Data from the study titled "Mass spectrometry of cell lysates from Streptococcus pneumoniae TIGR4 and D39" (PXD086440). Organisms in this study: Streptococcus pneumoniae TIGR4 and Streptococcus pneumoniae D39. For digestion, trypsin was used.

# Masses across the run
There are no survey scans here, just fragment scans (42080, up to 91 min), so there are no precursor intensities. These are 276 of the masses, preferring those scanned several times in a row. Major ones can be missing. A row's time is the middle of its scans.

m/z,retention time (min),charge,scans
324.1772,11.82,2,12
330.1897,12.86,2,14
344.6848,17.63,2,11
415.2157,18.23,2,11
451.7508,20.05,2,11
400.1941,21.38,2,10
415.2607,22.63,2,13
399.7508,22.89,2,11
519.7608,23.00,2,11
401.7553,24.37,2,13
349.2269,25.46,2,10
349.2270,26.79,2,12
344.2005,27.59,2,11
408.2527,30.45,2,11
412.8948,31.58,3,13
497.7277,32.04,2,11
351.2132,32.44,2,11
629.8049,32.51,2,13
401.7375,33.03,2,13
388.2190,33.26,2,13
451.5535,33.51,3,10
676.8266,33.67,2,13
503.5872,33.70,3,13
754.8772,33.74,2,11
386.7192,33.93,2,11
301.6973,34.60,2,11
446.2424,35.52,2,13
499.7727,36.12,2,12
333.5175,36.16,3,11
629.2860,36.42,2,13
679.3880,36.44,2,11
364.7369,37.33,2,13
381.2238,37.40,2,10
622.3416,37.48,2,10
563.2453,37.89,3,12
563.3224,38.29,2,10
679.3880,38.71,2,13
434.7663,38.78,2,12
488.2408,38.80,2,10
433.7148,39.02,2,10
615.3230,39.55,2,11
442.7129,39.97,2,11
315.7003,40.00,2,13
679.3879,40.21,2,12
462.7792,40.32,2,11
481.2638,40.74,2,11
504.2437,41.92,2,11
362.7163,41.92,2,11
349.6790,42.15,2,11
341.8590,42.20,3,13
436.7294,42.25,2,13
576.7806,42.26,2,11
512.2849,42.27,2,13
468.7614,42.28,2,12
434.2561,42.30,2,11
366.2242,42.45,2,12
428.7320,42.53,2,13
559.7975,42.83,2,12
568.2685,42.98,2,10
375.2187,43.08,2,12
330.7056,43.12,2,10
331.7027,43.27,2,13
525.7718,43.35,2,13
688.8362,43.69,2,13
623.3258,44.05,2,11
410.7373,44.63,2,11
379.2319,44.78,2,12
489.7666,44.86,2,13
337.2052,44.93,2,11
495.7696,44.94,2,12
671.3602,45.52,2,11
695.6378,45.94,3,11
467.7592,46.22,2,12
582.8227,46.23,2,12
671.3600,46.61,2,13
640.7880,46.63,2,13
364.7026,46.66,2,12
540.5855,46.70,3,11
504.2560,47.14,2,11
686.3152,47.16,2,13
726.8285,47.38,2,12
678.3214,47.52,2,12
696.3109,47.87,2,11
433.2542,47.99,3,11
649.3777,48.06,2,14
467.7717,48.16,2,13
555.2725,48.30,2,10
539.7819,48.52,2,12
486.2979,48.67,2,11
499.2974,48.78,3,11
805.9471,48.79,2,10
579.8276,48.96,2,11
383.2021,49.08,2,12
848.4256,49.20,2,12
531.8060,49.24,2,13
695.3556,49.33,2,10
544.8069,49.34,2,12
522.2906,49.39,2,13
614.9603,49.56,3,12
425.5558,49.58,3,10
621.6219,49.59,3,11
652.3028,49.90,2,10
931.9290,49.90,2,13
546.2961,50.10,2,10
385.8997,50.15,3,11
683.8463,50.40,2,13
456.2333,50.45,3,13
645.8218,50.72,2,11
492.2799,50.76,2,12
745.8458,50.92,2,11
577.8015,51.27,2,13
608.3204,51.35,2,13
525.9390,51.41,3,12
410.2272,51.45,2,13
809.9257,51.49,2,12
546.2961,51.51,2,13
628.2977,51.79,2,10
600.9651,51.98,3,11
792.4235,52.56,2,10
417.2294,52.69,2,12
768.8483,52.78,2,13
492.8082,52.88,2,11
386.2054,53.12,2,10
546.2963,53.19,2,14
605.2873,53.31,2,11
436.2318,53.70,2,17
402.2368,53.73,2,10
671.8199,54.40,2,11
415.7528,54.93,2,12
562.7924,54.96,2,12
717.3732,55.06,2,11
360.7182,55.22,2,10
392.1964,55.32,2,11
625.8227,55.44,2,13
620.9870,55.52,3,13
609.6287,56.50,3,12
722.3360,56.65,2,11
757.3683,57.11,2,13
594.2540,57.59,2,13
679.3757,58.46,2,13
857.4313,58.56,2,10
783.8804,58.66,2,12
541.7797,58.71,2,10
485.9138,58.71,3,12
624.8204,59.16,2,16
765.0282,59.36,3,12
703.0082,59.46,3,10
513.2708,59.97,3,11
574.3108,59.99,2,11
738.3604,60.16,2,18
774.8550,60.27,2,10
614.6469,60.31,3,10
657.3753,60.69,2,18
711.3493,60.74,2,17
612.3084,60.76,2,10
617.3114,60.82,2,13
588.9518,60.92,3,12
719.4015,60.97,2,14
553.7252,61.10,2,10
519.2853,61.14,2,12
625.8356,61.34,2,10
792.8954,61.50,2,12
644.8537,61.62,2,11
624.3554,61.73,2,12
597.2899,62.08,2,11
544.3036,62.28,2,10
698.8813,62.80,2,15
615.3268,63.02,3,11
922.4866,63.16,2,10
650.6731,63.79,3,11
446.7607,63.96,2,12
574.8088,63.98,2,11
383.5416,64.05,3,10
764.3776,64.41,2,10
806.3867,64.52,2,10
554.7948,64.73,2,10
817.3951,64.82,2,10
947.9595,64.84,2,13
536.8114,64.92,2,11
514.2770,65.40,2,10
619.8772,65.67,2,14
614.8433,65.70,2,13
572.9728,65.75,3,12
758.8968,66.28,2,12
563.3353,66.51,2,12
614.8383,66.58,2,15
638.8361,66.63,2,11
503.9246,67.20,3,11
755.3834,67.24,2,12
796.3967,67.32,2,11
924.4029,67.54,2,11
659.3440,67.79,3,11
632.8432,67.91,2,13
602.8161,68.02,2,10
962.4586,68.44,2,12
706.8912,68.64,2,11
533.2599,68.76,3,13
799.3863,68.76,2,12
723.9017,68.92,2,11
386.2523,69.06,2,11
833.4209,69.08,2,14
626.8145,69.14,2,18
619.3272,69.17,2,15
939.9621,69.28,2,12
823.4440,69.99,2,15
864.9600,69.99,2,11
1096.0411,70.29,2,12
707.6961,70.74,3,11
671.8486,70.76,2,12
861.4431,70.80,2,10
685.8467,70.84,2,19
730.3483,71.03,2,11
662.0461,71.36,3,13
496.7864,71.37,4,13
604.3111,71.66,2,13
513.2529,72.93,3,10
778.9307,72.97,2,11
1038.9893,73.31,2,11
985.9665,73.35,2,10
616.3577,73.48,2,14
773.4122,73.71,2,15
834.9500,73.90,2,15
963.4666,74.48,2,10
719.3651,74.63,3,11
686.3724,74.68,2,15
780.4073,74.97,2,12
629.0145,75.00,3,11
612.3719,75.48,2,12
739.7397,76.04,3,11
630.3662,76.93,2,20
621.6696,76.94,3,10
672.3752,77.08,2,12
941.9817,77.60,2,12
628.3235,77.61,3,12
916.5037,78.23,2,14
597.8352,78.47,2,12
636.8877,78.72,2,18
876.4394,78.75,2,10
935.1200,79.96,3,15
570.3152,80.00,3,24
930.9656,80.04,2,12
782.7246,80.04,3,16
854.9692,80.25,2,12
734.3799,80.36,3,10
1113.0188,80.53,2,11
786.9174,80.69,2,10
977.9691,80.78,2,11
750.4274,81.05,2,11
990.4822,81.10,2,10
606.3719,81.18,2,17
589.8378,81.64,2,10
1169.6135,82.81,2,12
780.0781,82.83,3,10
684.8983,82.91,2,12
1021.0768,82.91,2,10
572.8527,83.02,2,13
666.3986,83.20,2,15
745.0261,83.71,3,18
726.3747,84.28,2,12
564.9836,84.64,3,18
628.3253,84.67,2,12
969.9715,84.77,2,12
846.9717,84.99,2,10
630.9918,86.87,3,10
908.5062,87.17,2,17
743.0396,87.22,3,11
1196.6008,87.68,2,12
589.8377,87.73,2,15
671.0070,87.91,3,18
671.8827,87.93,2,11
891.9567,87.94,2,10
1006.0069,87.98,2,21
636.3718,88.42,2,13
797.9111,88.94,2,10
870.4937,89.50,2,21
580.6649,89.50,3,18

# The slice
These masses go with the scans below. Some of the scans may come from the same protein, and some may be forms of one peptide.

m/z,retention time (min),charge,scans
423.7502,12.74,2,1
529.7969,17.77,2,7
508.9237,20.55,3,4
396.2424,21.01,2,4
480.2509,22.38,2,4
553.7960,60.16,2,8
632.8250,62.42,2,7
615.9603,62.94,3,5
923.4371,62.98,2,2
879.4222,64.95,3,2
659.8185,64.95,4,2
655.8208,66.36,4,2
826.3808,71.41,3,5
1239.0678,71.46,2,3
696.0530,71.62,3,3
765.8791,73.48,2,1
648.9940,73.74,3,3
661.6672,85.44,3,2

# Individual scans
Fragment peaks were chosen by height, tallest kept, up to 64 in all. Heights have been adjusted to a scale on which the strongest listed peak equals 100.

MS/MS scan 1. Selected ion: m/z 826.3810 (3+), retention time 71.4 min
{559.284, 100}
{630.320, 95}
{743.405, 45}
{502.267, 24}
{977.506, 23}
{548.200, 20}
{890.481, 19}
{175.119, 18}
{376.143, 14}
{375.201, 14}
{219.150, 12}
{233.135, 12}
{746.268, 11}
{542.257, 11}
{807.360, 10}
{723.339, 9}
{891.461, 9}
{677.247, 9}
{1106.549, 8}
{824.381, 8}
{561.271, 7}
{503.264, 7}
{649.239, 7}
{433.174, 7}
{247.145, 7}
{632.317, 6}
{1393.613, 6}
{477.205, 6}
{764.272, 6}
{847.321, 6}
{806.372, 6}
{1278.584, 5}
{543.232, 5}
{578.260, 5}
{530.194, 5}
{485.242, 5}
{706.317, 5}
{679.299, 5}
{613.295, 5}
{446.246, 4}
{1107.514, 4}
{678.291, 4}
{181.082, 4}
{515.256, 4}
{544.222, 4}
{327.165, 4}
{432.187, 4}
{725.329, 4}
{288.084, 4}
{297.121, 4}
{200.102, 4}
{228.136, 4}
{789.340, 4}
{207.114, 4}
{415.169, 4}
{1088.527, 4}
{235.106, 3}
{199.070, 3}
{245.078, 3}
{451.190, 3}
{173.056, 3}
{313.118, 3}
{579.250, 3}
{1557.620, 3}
Top hit: FVQANYTPYDGDESFLAGPTER
Est. probability: 99%
From: Formate acetyltransferase (pflB, A0A0H2ZQE4)
Explained peaks: 175.119 y1, 502.267 y4, 559.284 y5, 630.320 y6, 743.405 y7, 890.481 y8, 977.506 y9, 1106.549 y10, 1278.584 y12, 1393.613 y13, 247.145 b2, 375.201 b3, 446.246 b4, 723.339 b6, 824.381 b7, 485.242 y4-NH3, 542.257 y5-NH3, 613.295 y6-NH3, 1088.527 y10-H2O, 706.317 b6-NH3, 806.372 b7-H2O, 807.360 b7-NH3, 219.150 a2, 173.056 int(DG), 200.102 int(QA), 207.114 int(SF-CO), 228.136 int(VQ), 235.106 int(SF), 245.078 int(DE), 288.084 int(DGD), 327.165 int(AGPT), 433.174 int(PYDG), 548.200 int(PYDGD)

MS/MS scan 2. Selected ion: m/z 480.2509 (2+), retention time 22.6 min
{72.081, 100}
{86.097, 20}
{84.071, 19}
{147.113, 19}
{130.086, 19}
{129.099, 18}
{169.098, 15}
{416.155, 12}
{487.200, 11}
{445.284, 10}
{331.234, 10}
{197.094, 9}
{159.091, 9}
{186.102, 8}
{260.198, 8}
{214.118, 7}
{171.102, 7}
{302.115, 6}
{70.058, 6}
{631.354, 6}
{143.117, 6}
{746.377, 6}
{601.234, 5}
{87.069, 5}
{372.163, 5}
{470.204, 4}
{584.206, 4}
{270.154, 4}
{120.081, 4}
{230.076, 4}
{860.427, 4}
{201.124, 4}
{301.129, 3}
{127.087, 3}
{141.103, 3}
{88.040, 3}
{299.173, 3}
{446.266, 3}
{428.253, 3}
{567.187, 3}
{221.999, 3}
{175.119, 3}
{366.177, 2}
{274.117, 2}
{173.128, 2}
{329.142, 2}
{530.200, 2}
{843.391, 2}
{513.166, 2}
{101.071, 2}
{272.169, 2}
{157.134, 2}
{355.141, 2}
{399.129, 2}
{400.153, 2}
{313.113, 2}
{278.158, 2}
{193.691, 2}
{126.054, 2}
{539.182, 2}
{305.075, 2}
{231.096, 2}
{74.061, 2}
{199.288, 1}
Top hit: VNDWNAIK
Est. probability: 99%
From: Formate acetyltransferase (pflB, A0A0H2ZQE4)
Explained peaks: 147.113 y1, 260.198 y2, 331.234 y3, 445.284 y4, 631.354 y5, 746.377 y6, 860.427 y7, 214.118 b2, 329.142 b3, 130.086 y1-NH3, 428.253 y4-NH3, 843.391 y7-NH3, 197.094 b2-NH3, 230.076 int(ND), 274.117 int(DW-CO), 299.173 int(NAI), 301.129 int(WN), 302.115 int(DW), 416.155 int(NDW), 530.200 int(NDWN), 72.081 immonium V, 86.097 immonium L/I, 88.040 immonium D, 159.091 immonium W

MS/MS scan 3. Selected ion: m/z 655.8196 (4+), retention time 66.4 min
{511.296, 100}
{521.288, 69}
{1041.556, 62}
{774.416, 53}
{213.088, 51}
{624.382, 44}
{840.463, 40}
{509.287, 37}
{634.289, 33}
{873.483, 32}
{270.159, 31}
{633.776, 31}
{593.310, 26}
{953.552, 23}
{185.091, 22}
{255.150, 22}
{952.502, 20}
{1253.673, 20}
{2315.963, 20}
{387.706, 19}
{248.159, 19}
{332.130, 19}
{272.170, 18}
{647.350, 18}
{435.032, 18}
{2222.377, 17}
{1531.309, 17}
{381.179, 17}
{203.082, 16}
Top hit: MAETTLKENGYEPDPAVHEIFTK
Est. probability: 90%
From: Formate acetyltransferase (pflB, A0A0H2ZQE4)
Explained peaks: 248.159 y2, 774.416 y6, 387.706 y6(2+), 873.483 y7, 1041.556 y9, 521.288 y9(2+), 1253.673 y11, 203.082 b2, 332.130 b3, 381.179 int(PDPA), 647.350 int(PAVHEI)

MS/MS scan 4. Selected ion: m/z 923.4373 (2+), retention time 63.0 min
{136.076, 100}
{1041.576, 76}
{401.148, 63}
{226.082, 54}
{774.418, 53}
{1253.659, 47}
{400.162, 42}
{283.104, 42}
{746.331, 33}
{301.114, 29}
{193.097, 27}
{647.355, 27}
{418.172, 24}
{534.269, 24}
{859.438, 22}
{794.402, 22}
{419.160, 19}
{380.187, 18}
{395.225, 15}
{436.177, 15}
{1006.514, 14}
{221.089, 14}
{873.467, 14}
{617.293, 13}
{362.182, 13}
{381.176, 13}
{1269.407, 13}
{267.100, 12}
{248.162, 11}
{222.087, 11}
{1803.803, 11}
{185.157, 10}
Against scan 3, the neutral mass is about 774.39 Da lighter. Shared peaks include scan 3's y2, y6, y7, y9 and y11.
Top hit: ENGYEPDPAVHEIFTK
Est. probability: 90%
From: Formate acetyltransferase (pflB, A0A0H2ZQE4)
Explained peaks: 248.162 y2, 395.225 y3, 774.418 y6, 873.467 y7, 1041.576 y9, 1253.659 y11, 301.114 b3, 226.082 b2-H2O, 283.104 b3-H2O, 381.176 int(PDPA), 534.269 int(PAVHE), 647.355 int(PAVHEI), 136.076 immonium Y

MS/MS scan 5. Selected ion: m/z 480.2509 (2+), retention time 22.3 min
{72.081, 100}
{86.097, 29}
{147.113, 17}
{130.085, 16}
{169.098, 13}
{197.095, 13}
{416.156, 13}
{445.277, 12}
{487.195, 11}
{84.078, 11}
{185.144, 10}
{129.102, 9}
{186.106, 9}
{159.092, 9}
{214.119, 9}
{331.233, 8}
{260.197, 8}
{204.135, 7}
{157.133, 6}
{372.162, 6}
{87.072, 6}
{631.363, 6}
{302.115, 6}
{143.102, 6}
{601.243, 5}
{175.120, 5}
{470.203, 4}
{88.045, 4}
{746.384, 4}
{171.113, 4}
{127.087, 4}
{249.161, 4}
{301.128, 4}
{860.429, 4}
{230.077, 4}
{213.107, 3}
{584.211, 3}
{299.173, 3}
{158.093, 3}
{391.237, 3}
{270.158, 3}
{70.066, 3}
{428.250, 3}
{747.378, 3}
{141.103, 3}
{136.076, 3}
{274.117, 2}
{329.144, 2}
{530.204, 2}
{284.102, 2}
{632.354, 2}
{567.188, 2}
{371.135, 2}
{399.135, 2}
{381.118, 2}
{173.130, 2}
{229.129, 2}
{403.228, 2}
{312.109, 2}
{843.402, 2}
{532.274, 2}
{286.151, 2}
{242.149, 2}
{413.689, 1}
The same precursor as scan 2 and at about the same time. The peaks in common include that scan's b3, y1, y2, y3, y4, y5, y6 and y7.
Top hit: VNDWNAIK
Est. probability: 99%
From: Formate acetyltransferase (pflB, A0A0H2ZQE4)
Explained peaks: 147.113 y1, 260.197 y2, 331.233 y3, 445.277 y4, 631.363 y5, 746.384 y6, 860.429 y7, 214.119 b2, 329.144 b3, 129.102 y1-H2O, 130.085 y1-NH3, 428.250 y4-NH3, 843.402 y7-NH3, 197.095 b2-NH3, 230.077 int(ND), 274.117 int(DW-CO), 299.173 int(NAI), 301.128 int(WN), 302.115 int(DW), 416.156 int(NDW), 487.195 int(DWNA), 530.204 int(NDWN), 72.081 immonium V, 86.097 immonium L/I, 159.092 immonium W

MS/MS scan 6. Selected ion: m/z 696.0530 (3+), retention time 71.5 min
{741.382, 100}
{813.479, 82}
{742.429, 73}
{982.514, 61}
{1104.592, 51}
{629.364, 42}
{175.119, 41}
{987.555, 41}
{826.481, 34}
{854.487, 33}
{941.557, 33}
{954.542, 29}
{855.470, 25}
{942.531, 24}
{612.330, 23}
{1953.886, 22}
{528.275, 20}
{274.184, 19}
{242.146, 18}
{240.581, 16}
Top hit: LREEVNLQYQALQQVVR
Est. probability: 99%
From: Formate acetyltransferase (pflB, A0A0H2ZQE4)
Explained peaks: 175.119 y1, 274.184 y2, 629.364 y5, 813.479 y7, 941.557 y8, 1104.592 y9, 528.275 b4, 741.382 b6, 854.487 b7, 982.514 b8, 612.330 y5-NH3, 242.146 int(LQ)

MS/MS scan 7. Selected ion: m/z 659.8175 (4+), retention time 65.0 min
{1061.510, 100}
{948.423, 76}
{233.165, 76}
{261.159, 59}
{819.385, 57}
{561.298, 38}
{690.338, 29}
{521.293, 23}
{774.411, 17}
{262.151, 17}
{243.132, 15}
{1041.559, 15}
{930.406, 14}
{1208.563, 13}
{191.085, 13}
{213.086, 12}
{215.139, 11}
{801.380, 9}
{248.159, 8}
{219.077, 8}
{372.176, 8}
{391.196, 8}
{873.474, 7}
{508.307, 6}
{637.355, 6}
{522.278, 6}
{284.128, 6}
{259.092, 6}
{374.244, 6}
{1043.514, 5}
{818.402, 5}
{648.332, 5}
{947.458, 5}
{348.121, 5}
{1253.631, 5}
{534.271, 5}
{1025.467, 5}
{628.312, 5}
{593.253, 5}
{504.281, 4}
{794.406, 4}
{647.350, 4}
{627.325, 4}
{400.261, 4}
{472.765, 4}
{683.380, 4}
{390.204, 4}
Compared with scan 3, the neutral mass is about 15.99 Da heavier. Shared peaks include scan 3's y2, y6, y7, y9 and y9(2+). Moved by the same mass: that scan's b2 to 219.077, b3 to 348.121.
Top hit: M(ox)AETTLKENGYEPDPAVHEIFTK
Est. probability: 90%
From: Formate acetyltransferase (pflB, A0A0H2ZQE4)
Explained peaks: 248.159 y2, 508.307 y4, 637.355 y5, 774.411 y6, 873.474 y7, 472.765 y8(2+), 1041.559 y9, 521.293 y9(2+), 1253.631 y11, 627.325 y11(2+), 219.077 b2, 348.121 b3, 191.085 a2

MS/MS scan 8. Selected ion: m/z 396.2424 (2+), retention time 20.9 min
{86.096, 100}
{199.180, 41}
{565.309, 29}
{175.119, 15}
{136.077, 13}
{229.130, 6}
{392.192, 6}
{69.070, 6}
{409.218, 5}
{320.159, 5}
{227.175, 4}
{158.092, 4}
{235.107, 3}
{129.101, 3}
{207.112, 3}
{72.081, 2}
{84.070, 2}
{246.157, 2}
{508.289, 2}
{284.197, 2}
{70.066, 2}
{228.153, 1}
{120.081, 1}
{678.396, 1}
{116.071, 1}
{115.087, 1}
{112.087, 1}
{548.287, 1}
Top hit: IIGVYAR
Est. probability: 99%
From: Formate acetyltransferase (pflB, A0A0H2ZQE4)
Explained peaks: 175.119 y1, 246.157 y2, 409.218 y3, 508.289 y4, 565.309 y5, 678.396 y6, 227.175 b2, 284.197 b3, 158.092 y1-NH3, 229.130 y2-NH3, 392.192 y3-NH3, 548.287 y5-NH3, 199.180 a2, 207.112 int(YA-CO), 235.107 int(YA), 320.159 int(GVY), 72.081 immonium V, 86.096 immonium L/I, 112.087 immonium R-NH3, 136.077 immonium Y

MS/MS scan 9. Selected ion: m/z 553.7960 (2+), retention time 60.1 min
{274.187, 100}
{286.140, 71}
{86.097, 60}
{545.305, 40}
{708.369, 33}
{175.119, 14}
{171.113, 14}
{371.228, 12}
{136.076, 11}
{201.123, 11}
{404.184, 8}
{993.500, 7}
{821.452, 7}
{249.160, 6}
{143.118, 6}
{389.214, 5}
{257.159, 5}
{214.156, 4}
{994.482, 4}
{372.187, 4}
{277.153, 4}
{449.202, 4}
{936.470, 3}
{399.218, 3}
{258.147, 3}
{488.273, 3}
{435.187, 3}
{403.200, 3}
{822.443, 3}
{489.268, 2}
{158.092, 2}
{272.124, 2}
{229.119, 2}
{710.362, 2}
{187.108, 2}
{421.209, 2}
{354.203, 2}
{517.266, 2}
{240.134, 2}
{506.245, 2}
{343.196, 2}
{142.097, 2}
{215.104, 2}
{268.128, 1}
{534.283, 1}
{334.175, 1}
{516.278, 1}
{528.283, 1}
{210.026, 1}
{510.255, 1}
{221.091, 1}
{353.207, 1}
Top hit: LGDLYGVDVR
Est. probability: 99%
From: Formate acetyltransferase (pflB, A0A0H2ZQE4)
Explained peaks: 175.119 y1, 274.187 y2, 389.214 y3, 545.305 y5, 708.369 y6, 821.452 y7, 936.470 y8, 993.500 y9, 171.113 b2, 286.140 b3, 158.092 y1-NH3, 257.159 y2-NH3, 372.187 y3-NH3, 268.128 b3-H2O, 143.118 a2, 258.147 a3, 187.108 int(VD-CO), 201.123 int(DL-CO), 215.104 int(VD), 221.091 int(YG), 229.119 int(DL), 249.160 int(LY-CO), 272.124 int(GVD), 277.153 int(LY), 334.175 int(LYG), 435.187 int(YGVD), 449.202 int(GDLY), 86.097 immonium L/I, 136.076 immonium Y

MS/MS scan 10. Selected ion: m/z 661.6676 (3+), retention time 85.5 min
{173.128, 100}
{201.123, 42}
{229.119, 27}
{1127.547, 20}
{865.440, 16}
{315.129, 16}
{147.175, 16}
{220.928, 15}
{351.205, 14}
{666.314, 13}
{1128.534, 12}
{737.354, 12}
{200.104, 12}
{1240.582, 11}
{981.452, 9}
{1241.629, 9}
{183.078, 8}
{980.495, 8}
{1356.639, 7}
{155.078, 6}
Top hit: TVVEAQDIFDKAWEGFK
Est. probability: 90%
From: Formate acetyltransferase (pflB, A0A0H2ZQE4)
Explained peaks: 351.205 y3, 666.314 y5, 737.354 y6, 865.440 y7, 980.495 y8, 1127.547 y9, 201.123 b2, 173.128 a2, 200.104 int(AQ), 229.119 int(VE), 315.129 int(AQD)

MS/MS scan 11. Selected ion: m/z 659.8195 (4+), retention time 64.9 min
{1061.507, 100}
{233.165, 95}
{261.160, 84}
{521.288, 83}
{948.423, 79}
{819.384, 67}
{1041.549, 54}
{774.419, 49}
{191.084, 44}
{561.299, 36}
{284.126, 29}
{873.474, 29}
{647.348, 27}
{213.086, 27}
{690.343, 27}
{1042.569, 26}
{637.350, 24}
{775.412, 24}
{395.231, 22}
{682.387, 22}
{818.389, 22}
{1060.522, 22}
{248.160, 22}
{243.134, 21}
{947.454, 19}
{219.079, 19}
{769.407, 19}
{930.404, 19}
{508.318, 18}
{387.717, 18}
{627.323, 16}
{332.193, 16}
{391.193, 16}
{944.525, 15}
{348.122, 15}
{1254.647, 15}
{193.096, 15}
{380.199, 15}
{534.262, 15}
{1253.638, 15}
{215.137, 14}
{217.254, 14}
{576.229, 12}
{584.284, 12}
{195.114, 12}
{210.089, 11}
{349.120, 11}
Same precursor as scan 7 and at about the same time. The peaks in common include scan 7's y2, y4, y5, y6, y7, y9(2+), y11 and y11(2+).
Top hit: M(ox)AETTLKENGYEPDPAVHEIFTK
Est. probability: 99%
From: Formate acetyltransferase (pflB, A0A0H2ZQE4)
Explained peaks: 248.160 y2, 395.231 y3, 508.318 y4, 637.350 y5, 774.419 y6, 387.717 y6(2+), 873.474 y7, 944.525 y8, 521.288 y9(2+), 1253.638 y11, 627.323 y11(2+), 219.079 b2, 348.122 b3, 284.126 b3-CH4SO, 191.084 a2, 534.262 int(PAVHE), 647.348 int(PAVHEI), 1254.647 y11 M+1

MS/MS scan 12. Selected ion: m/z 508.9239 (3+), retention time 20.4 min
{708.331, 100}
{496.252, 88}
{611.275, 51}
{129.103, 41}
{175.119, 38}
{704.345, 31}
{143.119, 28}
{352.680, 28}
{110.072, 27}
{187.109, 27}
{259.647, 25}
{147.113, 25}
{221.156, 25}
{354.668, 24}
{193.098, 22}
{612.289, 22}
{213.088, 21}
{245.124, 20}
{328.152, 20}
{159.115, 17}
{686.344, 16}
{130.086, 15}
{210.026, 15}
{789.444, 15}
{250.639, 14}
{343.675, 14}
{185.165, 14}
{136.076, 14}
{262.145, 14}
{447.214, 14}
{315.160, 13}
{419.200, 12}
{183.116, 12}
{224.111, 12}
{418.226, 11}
Top hit: HAHTVTGLPDAYSR
Est. probability: 90%
From: Formate acetyltransferase (pflB, A0A0H2ZQE4)
Explained peaks: 175.119 y1, 496.252 y4, 611.275 y5, 708.331 y6, 354.668 y6(2+), 447.214 b4, 224.111 b4(2+), 704.345 b7, 352.680 b7(2+), 245.124 y2-NH3, 328.152 b3-H2O, 315.160 b6-H2O(2+), 686.344 b7-H2O, 343.675 b7-H2O(2+), 213.088 int(PD), 110.072 immonium H, 136.076 immonium Y

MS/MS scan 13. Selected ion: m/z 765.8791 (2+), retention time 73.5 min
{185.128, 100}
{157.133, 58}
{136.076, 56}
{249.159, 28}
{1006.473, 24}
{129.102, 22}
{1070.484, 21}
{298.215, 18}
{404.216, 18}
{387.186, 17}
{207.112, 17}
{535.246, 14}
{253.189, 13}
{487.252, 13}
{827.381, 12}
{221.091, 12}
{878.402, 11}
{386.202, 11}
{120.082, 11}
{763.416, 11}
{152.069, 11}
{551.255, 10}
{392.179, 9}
Top hit: LALYGADYLM(ox)QEK
Est. probability: 99%
From: Formate acetyltransferase (pflB, A0A0H2ZQE4)
Explained peaks: 404.216 y3, 551.255 y4, 827.381 y6, 1070.484 y9, 185.128 b2, 298.215 b3, 129.102 y1-H2O, 386.202 y3-H2O, 387.186 y3-NH3, 487.252 y4-CH4SO, 157.133 a2, 221.091 int(YG), 136.076 immonium Y

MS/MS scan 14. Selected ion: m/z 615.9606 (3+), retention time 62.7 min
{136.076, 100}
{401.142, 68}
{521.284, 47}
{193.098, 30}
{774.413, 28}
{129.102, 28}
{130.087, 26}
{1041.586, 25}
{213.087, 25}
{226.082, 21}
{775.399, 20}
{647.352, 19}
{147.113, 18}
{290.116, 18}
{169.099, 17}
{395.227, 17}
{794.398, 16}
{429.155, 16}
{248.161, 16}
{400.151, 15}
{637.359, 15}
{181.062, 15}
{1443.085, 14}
The same neutral mass as scan 4, at another charge and at about the same time. Shared peaks include scan 4's y2, y3, y6 and y9.
Top hit: ENGYEPDPAVHEIFTK
Est. probability: 90%
From: Formate acetyltransferase (pflB, A0A0H2ZQE4)
Explained peaks: 147.113 y1, 248.161 y2, 395.227 y3, 637.359 y5, 774.413 y6, 1041.586 y9, 521.284 y9(2+), 129.102 y1-H2O, 130.087 y1-NH3, 226.082 b2-H2O, 213.087 int(PD), 647.352 int(PAVHEI), 136.076 immonium Y

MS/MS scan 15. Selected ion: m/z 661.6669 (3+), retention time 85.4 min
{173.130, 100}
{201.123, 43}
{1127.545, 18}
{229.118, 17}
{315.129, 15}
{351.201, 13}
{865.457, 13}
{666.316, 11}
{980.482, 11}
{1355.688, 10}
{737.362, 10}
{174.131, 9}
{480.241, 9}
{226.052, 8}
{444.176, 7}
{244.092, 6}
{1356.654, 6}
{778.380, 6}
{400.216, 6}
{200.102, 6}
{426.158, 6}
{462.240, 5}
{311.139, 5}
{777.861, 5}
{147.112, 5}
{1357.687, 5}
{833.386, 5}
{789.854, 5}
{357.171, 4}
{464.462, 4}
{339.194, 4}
The same precursor as scan 10 and at about the same time. Shared peaks include that scan's b2, y3, y5, y6, y7, y8 and y9.
Top hit: TVVEAQDIFDKAWEGFK
Est. probability: 99%
From: Formate acetyltransferase (pflB, A0A0H2ZQE4)
Explained peaks: 147.112 y1, 351.201 y3, 480.241 y4, 666.316 y5, 737.362 y6, 865.457 y7, 980.482 y8, 1127.545 y9, 1355.688 y11, 201.123 b2, 462.240 y4-H2O, 833.386 y14-H2O(2+), 173.130 a2, 200.102 int(AQ), 229.118 int(VE), 244.092 int(QD), 315.129 int(AQD)

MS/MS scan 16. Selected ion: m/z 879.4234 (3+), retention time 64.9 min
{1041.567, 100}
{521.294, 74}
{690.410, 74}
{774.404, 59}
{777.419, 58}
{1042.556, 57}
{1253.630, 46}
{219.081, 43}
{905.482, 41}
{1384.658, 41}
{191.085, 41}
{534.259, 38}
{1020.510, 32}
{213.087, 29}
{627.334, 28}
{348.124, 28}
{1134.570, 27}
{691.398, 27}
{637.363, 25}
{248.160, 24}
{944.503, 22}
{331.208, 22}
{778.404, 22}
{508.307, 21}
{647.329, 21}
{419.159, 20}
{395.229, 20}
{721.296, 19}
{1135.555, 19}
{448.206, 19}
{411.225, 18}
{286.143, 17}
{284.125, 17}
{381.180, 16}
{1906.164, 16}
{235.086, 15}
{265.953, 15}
Same neutral mass as scan 11, at another charge and at about the same time. Shared peaks include scan 11's y2, y3, y4, y5, y6, y9(2+), y11 and y11(2+).
Top hit: M(ox)AETTLKENGYEPDPAVHEIFTK
Est. probability: 90%
From: Formate acetyltransferase (pflB, A0A0H2ZQE4)
Explained peaks: 248.160 y2, 395.229 y3, 508.307 y4, 637.363 y5, 774.404 y6, 944.503 y8, 1041.567 y9, 521.294 y9(2+), 1253.630 y11, 627.334 y11(2+), 219.081 b2, 348.124 b3, 284.125 b3-CH4SO, 191.085 a2, 213.087 int(PD), 381.180 int(PDPA)

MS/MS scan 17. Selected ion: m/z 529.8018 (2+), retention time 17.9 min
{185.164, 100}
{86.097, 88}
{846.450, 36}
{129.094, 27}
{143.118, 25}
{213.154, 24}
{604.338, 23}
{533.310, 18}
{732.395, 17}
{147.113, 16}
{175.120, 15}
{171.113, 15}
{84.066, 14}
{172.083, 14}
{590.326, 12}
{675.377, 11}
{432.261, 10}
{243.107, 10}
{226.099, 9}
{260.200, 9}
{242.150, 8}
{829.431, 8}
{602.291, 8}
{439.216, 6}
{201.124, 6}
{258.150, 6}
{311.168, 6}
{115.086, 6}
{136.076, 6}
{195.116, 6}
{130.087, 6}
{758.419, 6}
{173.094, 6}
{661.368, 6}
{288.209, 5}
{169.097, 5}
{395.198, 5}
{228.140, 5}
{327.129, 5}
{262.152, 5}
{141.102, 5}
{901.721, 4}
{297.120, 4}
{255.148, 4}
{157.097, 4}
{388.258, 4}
Top hit: VINGAATSLGR
Est. probability: 99%
From: Formate acetyltransferase (pflB, A0A0H2ZQE4)
Explained peaks: 175.120 y1, 432.261 y4, 533.310 y5, 604.338 y6, 675.377 y7, 732.395 y8, 846.450 y9, 258.150 y5-H2O(2+), 829.431 y9-NH3, 185.164 a2, 143.118 int(LG-CO), 171.113 int(LG), 173.094 int(AT), 201.124 int(SL), 86.097 immonium L/I

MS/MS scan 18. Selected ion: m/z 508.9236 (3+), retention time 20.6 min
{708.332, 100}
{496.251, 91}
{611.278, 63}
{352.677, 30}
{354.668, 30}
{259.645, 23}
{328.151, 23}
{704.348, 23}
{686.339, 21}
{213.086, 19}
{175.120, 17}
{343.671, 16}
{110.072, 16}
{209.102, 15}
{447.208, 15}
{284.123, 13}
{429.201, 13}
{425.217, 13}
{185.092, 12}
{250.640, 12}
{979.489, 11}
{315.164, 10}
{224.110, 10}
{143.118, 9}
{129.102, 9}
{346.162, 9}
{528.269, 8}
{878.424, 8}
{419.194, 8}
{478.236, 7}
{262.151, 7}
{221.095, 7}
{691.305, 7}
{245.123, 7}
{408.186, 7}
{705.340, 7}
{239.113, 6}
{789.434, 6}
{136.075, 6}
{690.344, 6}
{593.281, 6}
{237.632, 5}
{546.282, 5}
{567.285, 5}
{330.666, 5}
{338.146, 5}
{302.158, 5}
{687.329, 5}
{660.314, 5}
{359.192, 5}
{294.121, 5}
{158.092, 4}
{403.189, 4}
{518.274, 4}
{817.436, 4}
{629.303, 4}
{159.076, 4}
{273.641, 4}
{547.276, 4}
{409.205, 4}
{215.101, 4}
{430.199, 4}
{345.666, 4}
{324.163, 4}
The same precursor as scan 12 and at about the same time. The peaks in common include that scan's b4(2+), b7, b7(2+), y1, y4, y5, y6 and y6(2+).
Top hit: HAHTVTGLPDAYSR
Est. probability: 99%
From: Formate acetyltransferase (pflB, A0A0H2ZQE4)
Explained peaks: 175.120 y1, 262.151 y2, 425.217 y3, 496.251 y4, 611.278 y5, 708.332 y6, 354.668 y6(2+), 878.424 y8, 979.489 y9, 209.102 b2, 346.162 b3, 447.208 b4, 224.110 b4(2+), 546.282 b5, 273.641 b5(2+), 324.163 b6(2+), 704.348 b7, 352.677 b7(2+), 817.436 b8, 158.092 y1-NH3, 245.123 y2-NH3, 408.186 y3-NH3, 478.236 y4-H2O, 691.305 y6-NH3, 345.666 y6-H2O(2+), 328.151 b3-H2O, 429.201 b4-H2O, 215.101 b4-H2O(2+), 528.269 b5-H2O, 629.303 b6-H2O, 315.164 b6-H2O(2+), 686.339 b7-H2O, 343.671 b7-H2O(2+), 789.434 a8, 159.076 int(TG), 185.092 int(PD-CO), 213.086 int(PD), 239.113 int(HT), 284.123 int(PDA), 359.192 int(TVTG), 110.072 immonium H, 136.075 immonium Y

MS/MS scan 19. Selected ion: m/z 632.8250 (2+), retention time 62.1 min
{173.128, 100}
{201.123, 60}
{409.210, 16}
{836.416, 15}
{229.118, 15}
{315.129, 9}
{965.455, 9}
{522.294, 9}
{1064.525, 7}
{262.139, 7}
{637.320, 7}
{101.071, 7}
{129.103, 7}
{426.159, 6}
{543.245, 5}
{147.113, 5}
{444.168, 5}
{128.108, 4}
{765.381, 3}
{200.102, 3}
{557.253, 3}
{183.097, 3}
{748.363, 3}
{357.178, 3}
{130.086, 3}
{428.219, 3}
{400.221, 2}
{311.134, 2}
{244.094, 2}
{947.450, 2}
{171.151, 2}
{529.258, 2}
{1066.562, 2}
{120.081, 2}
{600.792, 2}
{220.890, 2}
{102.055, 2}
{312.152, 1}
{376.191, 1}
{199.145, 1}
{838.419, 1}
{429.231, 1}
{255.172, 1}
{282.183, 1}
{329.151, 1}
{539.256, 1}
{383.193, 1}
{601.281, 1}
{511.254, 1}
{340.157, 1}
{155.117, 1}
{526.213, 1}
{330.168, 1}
Relative to scan 15, the neutral mass is about 718.34 Da lighter. The peaks in common include that scan's b2 and y1. Shifted by that mass: that scan's y8 to 262.139 (y2 here), y9 to 409.210 (y3 here).
Top hit: TVVEAQDIFDK
Est. probability: 99%
From: Formate acetyltransferase (pflB, A0A0H2ZQE4)
Explained peaks: 147.113 y1, 262.139 y2, 409.210 y3, 522.294 y4, 637.320 y5, 765.381 y6, 383.193 y6(2+), 836.416 y7, 965.455 y8, 1064.525 y9, 201.123 b2, 429.231 b4, 129.103 y1-H2O, 130.086 y1-NH3, 947.450 y8-H2O, 282.183 b3-H2O, 838.419 b8-H2O, 173.128 a2, 171.151 int(VV-CO), 199.145 int(VV), 200.102 int(AQ), 229.118 int(VE), 244.094 int(QD), 315.129 int(AQD), 357.178 int(QDI), 101.071 immonium Q, 102.055 immonium E, 120.081 immonium F

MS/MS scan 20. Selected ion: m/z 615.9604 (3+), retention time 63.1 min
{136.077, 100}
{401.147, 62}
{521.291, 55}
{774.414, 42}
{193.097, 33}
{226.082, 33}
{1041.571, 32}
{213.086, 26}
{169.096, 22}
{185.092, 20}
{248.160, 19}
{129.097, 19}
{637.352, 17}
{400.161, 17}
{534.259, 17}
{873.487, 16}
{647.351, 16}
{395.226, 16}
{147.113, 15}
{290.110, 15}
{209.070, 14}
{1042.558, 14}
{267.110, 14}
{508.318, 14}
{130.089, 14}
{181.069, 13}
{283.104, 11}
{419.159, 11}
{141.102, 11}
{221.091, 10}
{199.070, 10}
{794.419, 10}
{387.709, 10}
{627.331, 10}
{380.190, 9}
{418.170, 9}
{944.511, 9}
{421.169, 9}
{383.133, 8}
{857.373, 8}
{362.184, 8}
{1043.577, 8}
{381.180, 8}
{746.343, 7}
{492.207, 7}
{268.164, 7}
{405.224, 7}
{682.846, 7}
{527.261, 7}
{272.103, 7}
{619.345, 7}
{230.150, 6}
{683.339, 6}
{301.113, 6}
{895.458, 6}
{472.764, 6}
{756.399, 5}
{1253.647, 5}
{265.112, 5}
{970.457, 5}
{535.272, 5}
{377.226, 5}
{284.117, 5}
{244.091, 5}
Same precursor as scan 14 and at about the same time. Shared peaks include scan 14's y1, y2, y3, y5, y6, y9 and y9(2+).
Top hit: ENGYEPDPAVHEIFTK
Est. probability: 99%
From: Formate acetyltransferase (pflB, A0A0H2ZQE4)
Explained peaks: 147.113 y1, 248.160 y2, 395.226 y3, 508.318 y4, 637.352 y5, 774.414 y6, 387.709 y6(2+), 873.487 y7, 944.511 y8, 472.764 y8(2+), 1041.571 y9, 521.291 y9(2+), 1253.647 y11, 627.331 y11(2+), 244.091 b2, 301.113 b3, 230.150 y2-H2O, 377.226 y3-H2O, 619.345 y5-H2O, 756.399 y6-H2O, 682.846 y12-H2O(2+), 683.339 y12-NH3(2+), 226.082 b2-H2O, 283.104 b3-H2O, 141.102 int(PA-CO), 169.096 int(PA), 185.092 int(PD-CO), 193.097 int(GY-CO), 213.086 int(PD), 221.091 int(GY), 267.110 int(HE), 268.164 int(PAV), 362.184 int(HEI-H2O), 380.190 int(HEI), 405.224 int(PAVH), 527.261 int(HEIF), 647.351 int(PAVHEI), 136.077 immonium Y

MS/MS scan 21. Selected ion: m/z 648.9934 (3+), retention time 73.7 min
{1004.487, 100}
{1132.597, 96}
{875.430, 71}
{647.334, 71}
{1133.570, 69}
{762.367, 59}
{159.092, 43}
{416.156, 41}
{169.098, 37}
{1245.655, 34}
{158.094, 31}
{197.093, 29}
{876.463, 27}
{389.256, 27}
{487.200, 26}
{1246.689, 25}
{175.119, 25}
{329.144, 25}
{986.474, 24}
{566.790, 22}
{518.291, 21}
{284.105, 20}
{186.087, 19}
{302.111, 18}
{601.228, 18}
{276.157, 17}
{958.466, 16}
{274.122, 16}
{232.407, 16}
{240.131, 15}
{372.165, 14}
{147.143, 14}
Against scan 2, the neutral mass is about 985.47 Da heavier. Recurring here: that scan's b3. Moved by the same mass: scan 2's y1 to 1132.597 (y9 here), y2 to 1245.655 (y10 here).
Top hit: VNDWNAIKEIDEETIR
Est. probability: 99%
From: Formate acetyltransferase (pflB, A0A0H2ZQE4)
Explained peaks: 175.119 y1, 389.256 y3, 518.291 y4, 647.334 y5, 762.367 y6, 875.430 y7, 1004.487 y8, 1132.597 y9, 566.790 y9(2+), 1245.655 y10, 329.144 b3, 158.094 y1-NH3, 986.474 y8-H2O, 197.093 b2-NH3, 186.087 int(NA), 302.111 int(DW), 372.165 int(WNA), 416.156 int(NDW), 487.200 int(EIDE), 159.092 immonium W

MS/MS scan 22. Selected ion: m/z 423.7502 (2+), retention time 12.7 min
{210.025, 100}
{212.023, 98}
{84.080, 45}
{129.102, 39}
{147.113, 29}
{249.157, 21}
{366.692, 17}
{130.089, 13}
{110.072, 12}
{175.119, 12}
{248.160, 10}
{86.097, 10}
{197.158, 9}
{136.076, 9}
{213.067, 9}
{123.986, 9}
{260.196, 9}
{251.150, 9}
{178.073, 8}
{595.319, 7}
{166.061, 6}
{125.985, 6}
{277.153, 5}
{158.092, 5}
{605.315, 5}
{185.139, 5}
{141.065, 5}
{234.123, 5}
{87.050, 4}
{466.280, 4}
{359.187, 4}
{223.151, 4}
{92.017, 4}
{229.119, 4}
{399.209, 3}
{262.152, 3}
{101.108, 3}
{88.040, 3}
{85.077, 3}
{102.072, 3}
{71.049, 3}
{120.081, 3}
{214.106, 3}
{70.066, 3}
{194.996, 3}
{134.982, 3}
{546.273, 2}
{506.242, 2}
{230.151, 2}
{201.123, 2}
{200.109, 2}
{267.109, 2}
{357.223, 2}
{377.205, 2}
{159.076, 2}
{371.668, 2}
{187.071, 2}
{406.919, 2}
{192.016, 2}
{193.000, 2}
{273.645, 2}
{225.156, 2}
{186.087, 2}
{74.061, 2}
Top hit: KIVEETK
Est. probability: 90%
From: Formate acetyltransferase (pflB, A0A0H2ZQE4)
Explained peaks: 147.113 y1, 248.160 y2, 377.205 y3, 506.242 y4, 605.315 y5, 129.102 y1-H2O, 130.089 y1-NH3, 230.151 y2-H2O, 359.187 y3-H2O, 225.156 b2-NH3, 101.108 a1, 74.061 immonium T, 84.080 immonium K-NH3, 86.097 immonium L/I

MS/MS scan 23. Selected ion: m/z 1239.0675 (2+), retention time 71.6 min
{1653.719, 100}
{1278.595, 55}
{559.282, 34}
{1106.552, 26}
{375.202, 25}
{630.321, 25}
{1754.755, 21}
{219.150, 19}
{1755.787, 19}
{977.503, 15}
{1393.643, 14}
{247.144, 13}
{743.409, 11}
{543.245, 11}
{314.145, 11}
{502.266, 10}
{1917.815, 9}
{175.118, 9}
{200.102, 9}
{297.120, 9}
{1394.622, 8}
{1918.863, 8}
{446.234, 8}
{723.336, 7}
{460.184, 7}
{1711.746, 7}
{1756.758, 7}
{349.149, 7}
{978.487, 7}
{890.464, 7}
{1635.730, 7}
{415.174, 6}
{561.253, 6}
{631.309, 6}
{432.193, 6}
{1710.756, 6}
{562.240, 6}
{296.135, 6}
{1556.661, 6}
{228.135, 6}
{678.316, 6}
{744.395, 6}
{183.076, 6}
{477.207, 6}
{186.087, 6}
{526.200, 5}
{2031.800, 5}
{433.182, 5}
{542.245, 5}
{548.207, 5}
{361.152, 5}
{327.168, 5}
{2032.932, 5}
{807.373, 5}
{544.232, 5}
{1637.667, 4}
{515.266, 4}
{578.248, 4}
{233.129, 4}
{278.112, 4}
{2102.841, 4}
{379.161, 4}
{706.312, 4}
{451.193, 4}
The same neutral mass as scan 1, in a different charge state and at about the same time. Recurring here: that scan's y5, y6, y7, y8, y9, y10, y12 and y13.
Top hit: FVQANYTPYDGDESFLAGPTER
Est. probability: 99%
From: Formate acetyltransferase (pflB, A0A0H2ZQE4)
Explained peaks: 175.118 y1, 502.266 y4, 559.282 y5, 630.321 y6, 743.409 y7, 890.464 y8, 977.503 y9, 1106.552 y10, 1278.595 y12, 1393.643 y13, 1556.661 y14, 1653.719 y15, 1754.755 y16, 1917.815 y17, 247.144 b2, 375.202 b3, 446.234 b4, 723.336 b6, 1918.863 b17, 1635.730 y15-H2O, 706.312 b6-NH3, 807.373 b7-NH3, 219.150 a2, 186.087 int(AN), 200.102 int(QA), 228.135 int(VQ), 278.112 int(NY), 314.145 int(QAN), 327.168 int(AGPT), 349.149 int(ANY), 361.152 int(NYT-H2O), 379.161 int(NYT), 477.207 int(QANY)

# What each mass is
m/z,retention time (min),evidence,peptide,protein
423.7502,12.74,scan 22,KIVEETK,pflB
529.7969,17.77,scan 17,VINGAATSLGR,pflB
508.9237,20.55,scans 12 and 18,HAHTVTGLPDAYSR,pflB
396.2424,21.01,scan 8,IIGVYAR,pflB
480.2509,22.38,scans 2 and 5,VNDWNAIK,pflB
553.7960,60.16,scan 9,LGDLYGVDVR,pflB
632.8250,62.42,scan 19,TVVEAQDIFDK,pflB
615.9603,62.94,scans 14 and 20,ENGYEPDPAVHEIFTK,pflB
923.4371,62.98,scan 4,ENGYEPDPAVHEIFTK,pflB
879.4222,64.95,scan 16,M(ox)AETTLKENGYEPDPAVHEIFTK,pflB
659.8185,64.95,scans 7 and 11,M(ox)AETTLKENGYEPDPAVHEIFTK,pflB
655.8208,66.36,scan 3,MAETTLKENGYEPDPAVHEIFTK,pflB
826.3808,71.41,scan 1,FVQANYTPYDGDESFLAGPTER,pflB
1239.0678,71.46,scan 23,FVQANYTPYDGDESFLAGPTER,pflB
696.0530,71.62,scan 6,LREEVNLQYQALQQVVR,pflB
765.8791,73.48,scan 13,LALYGADYLM(ox)QEK,pflB
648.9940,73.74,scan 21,VNDWNAIKEIDEETIR,pflB
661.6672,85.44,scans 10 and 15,TVVEAQDIFDKAWEGFK,pflB

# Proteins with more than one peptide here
- Scans 1, 2, 3, 4, 5, 6, 7, 8, 9, 10, 11, 12, 13, 14, 15, 16, 17, 18, 19, 20, 21, 22 and 23: 14 peptides of Formate acetyltransferase (pflB, A0A0H2ZQE4). These scans cover residues 5-21, 34-55, 61-67, 120-142, 164-177, 180-242 and 265-275 of its 774 residues.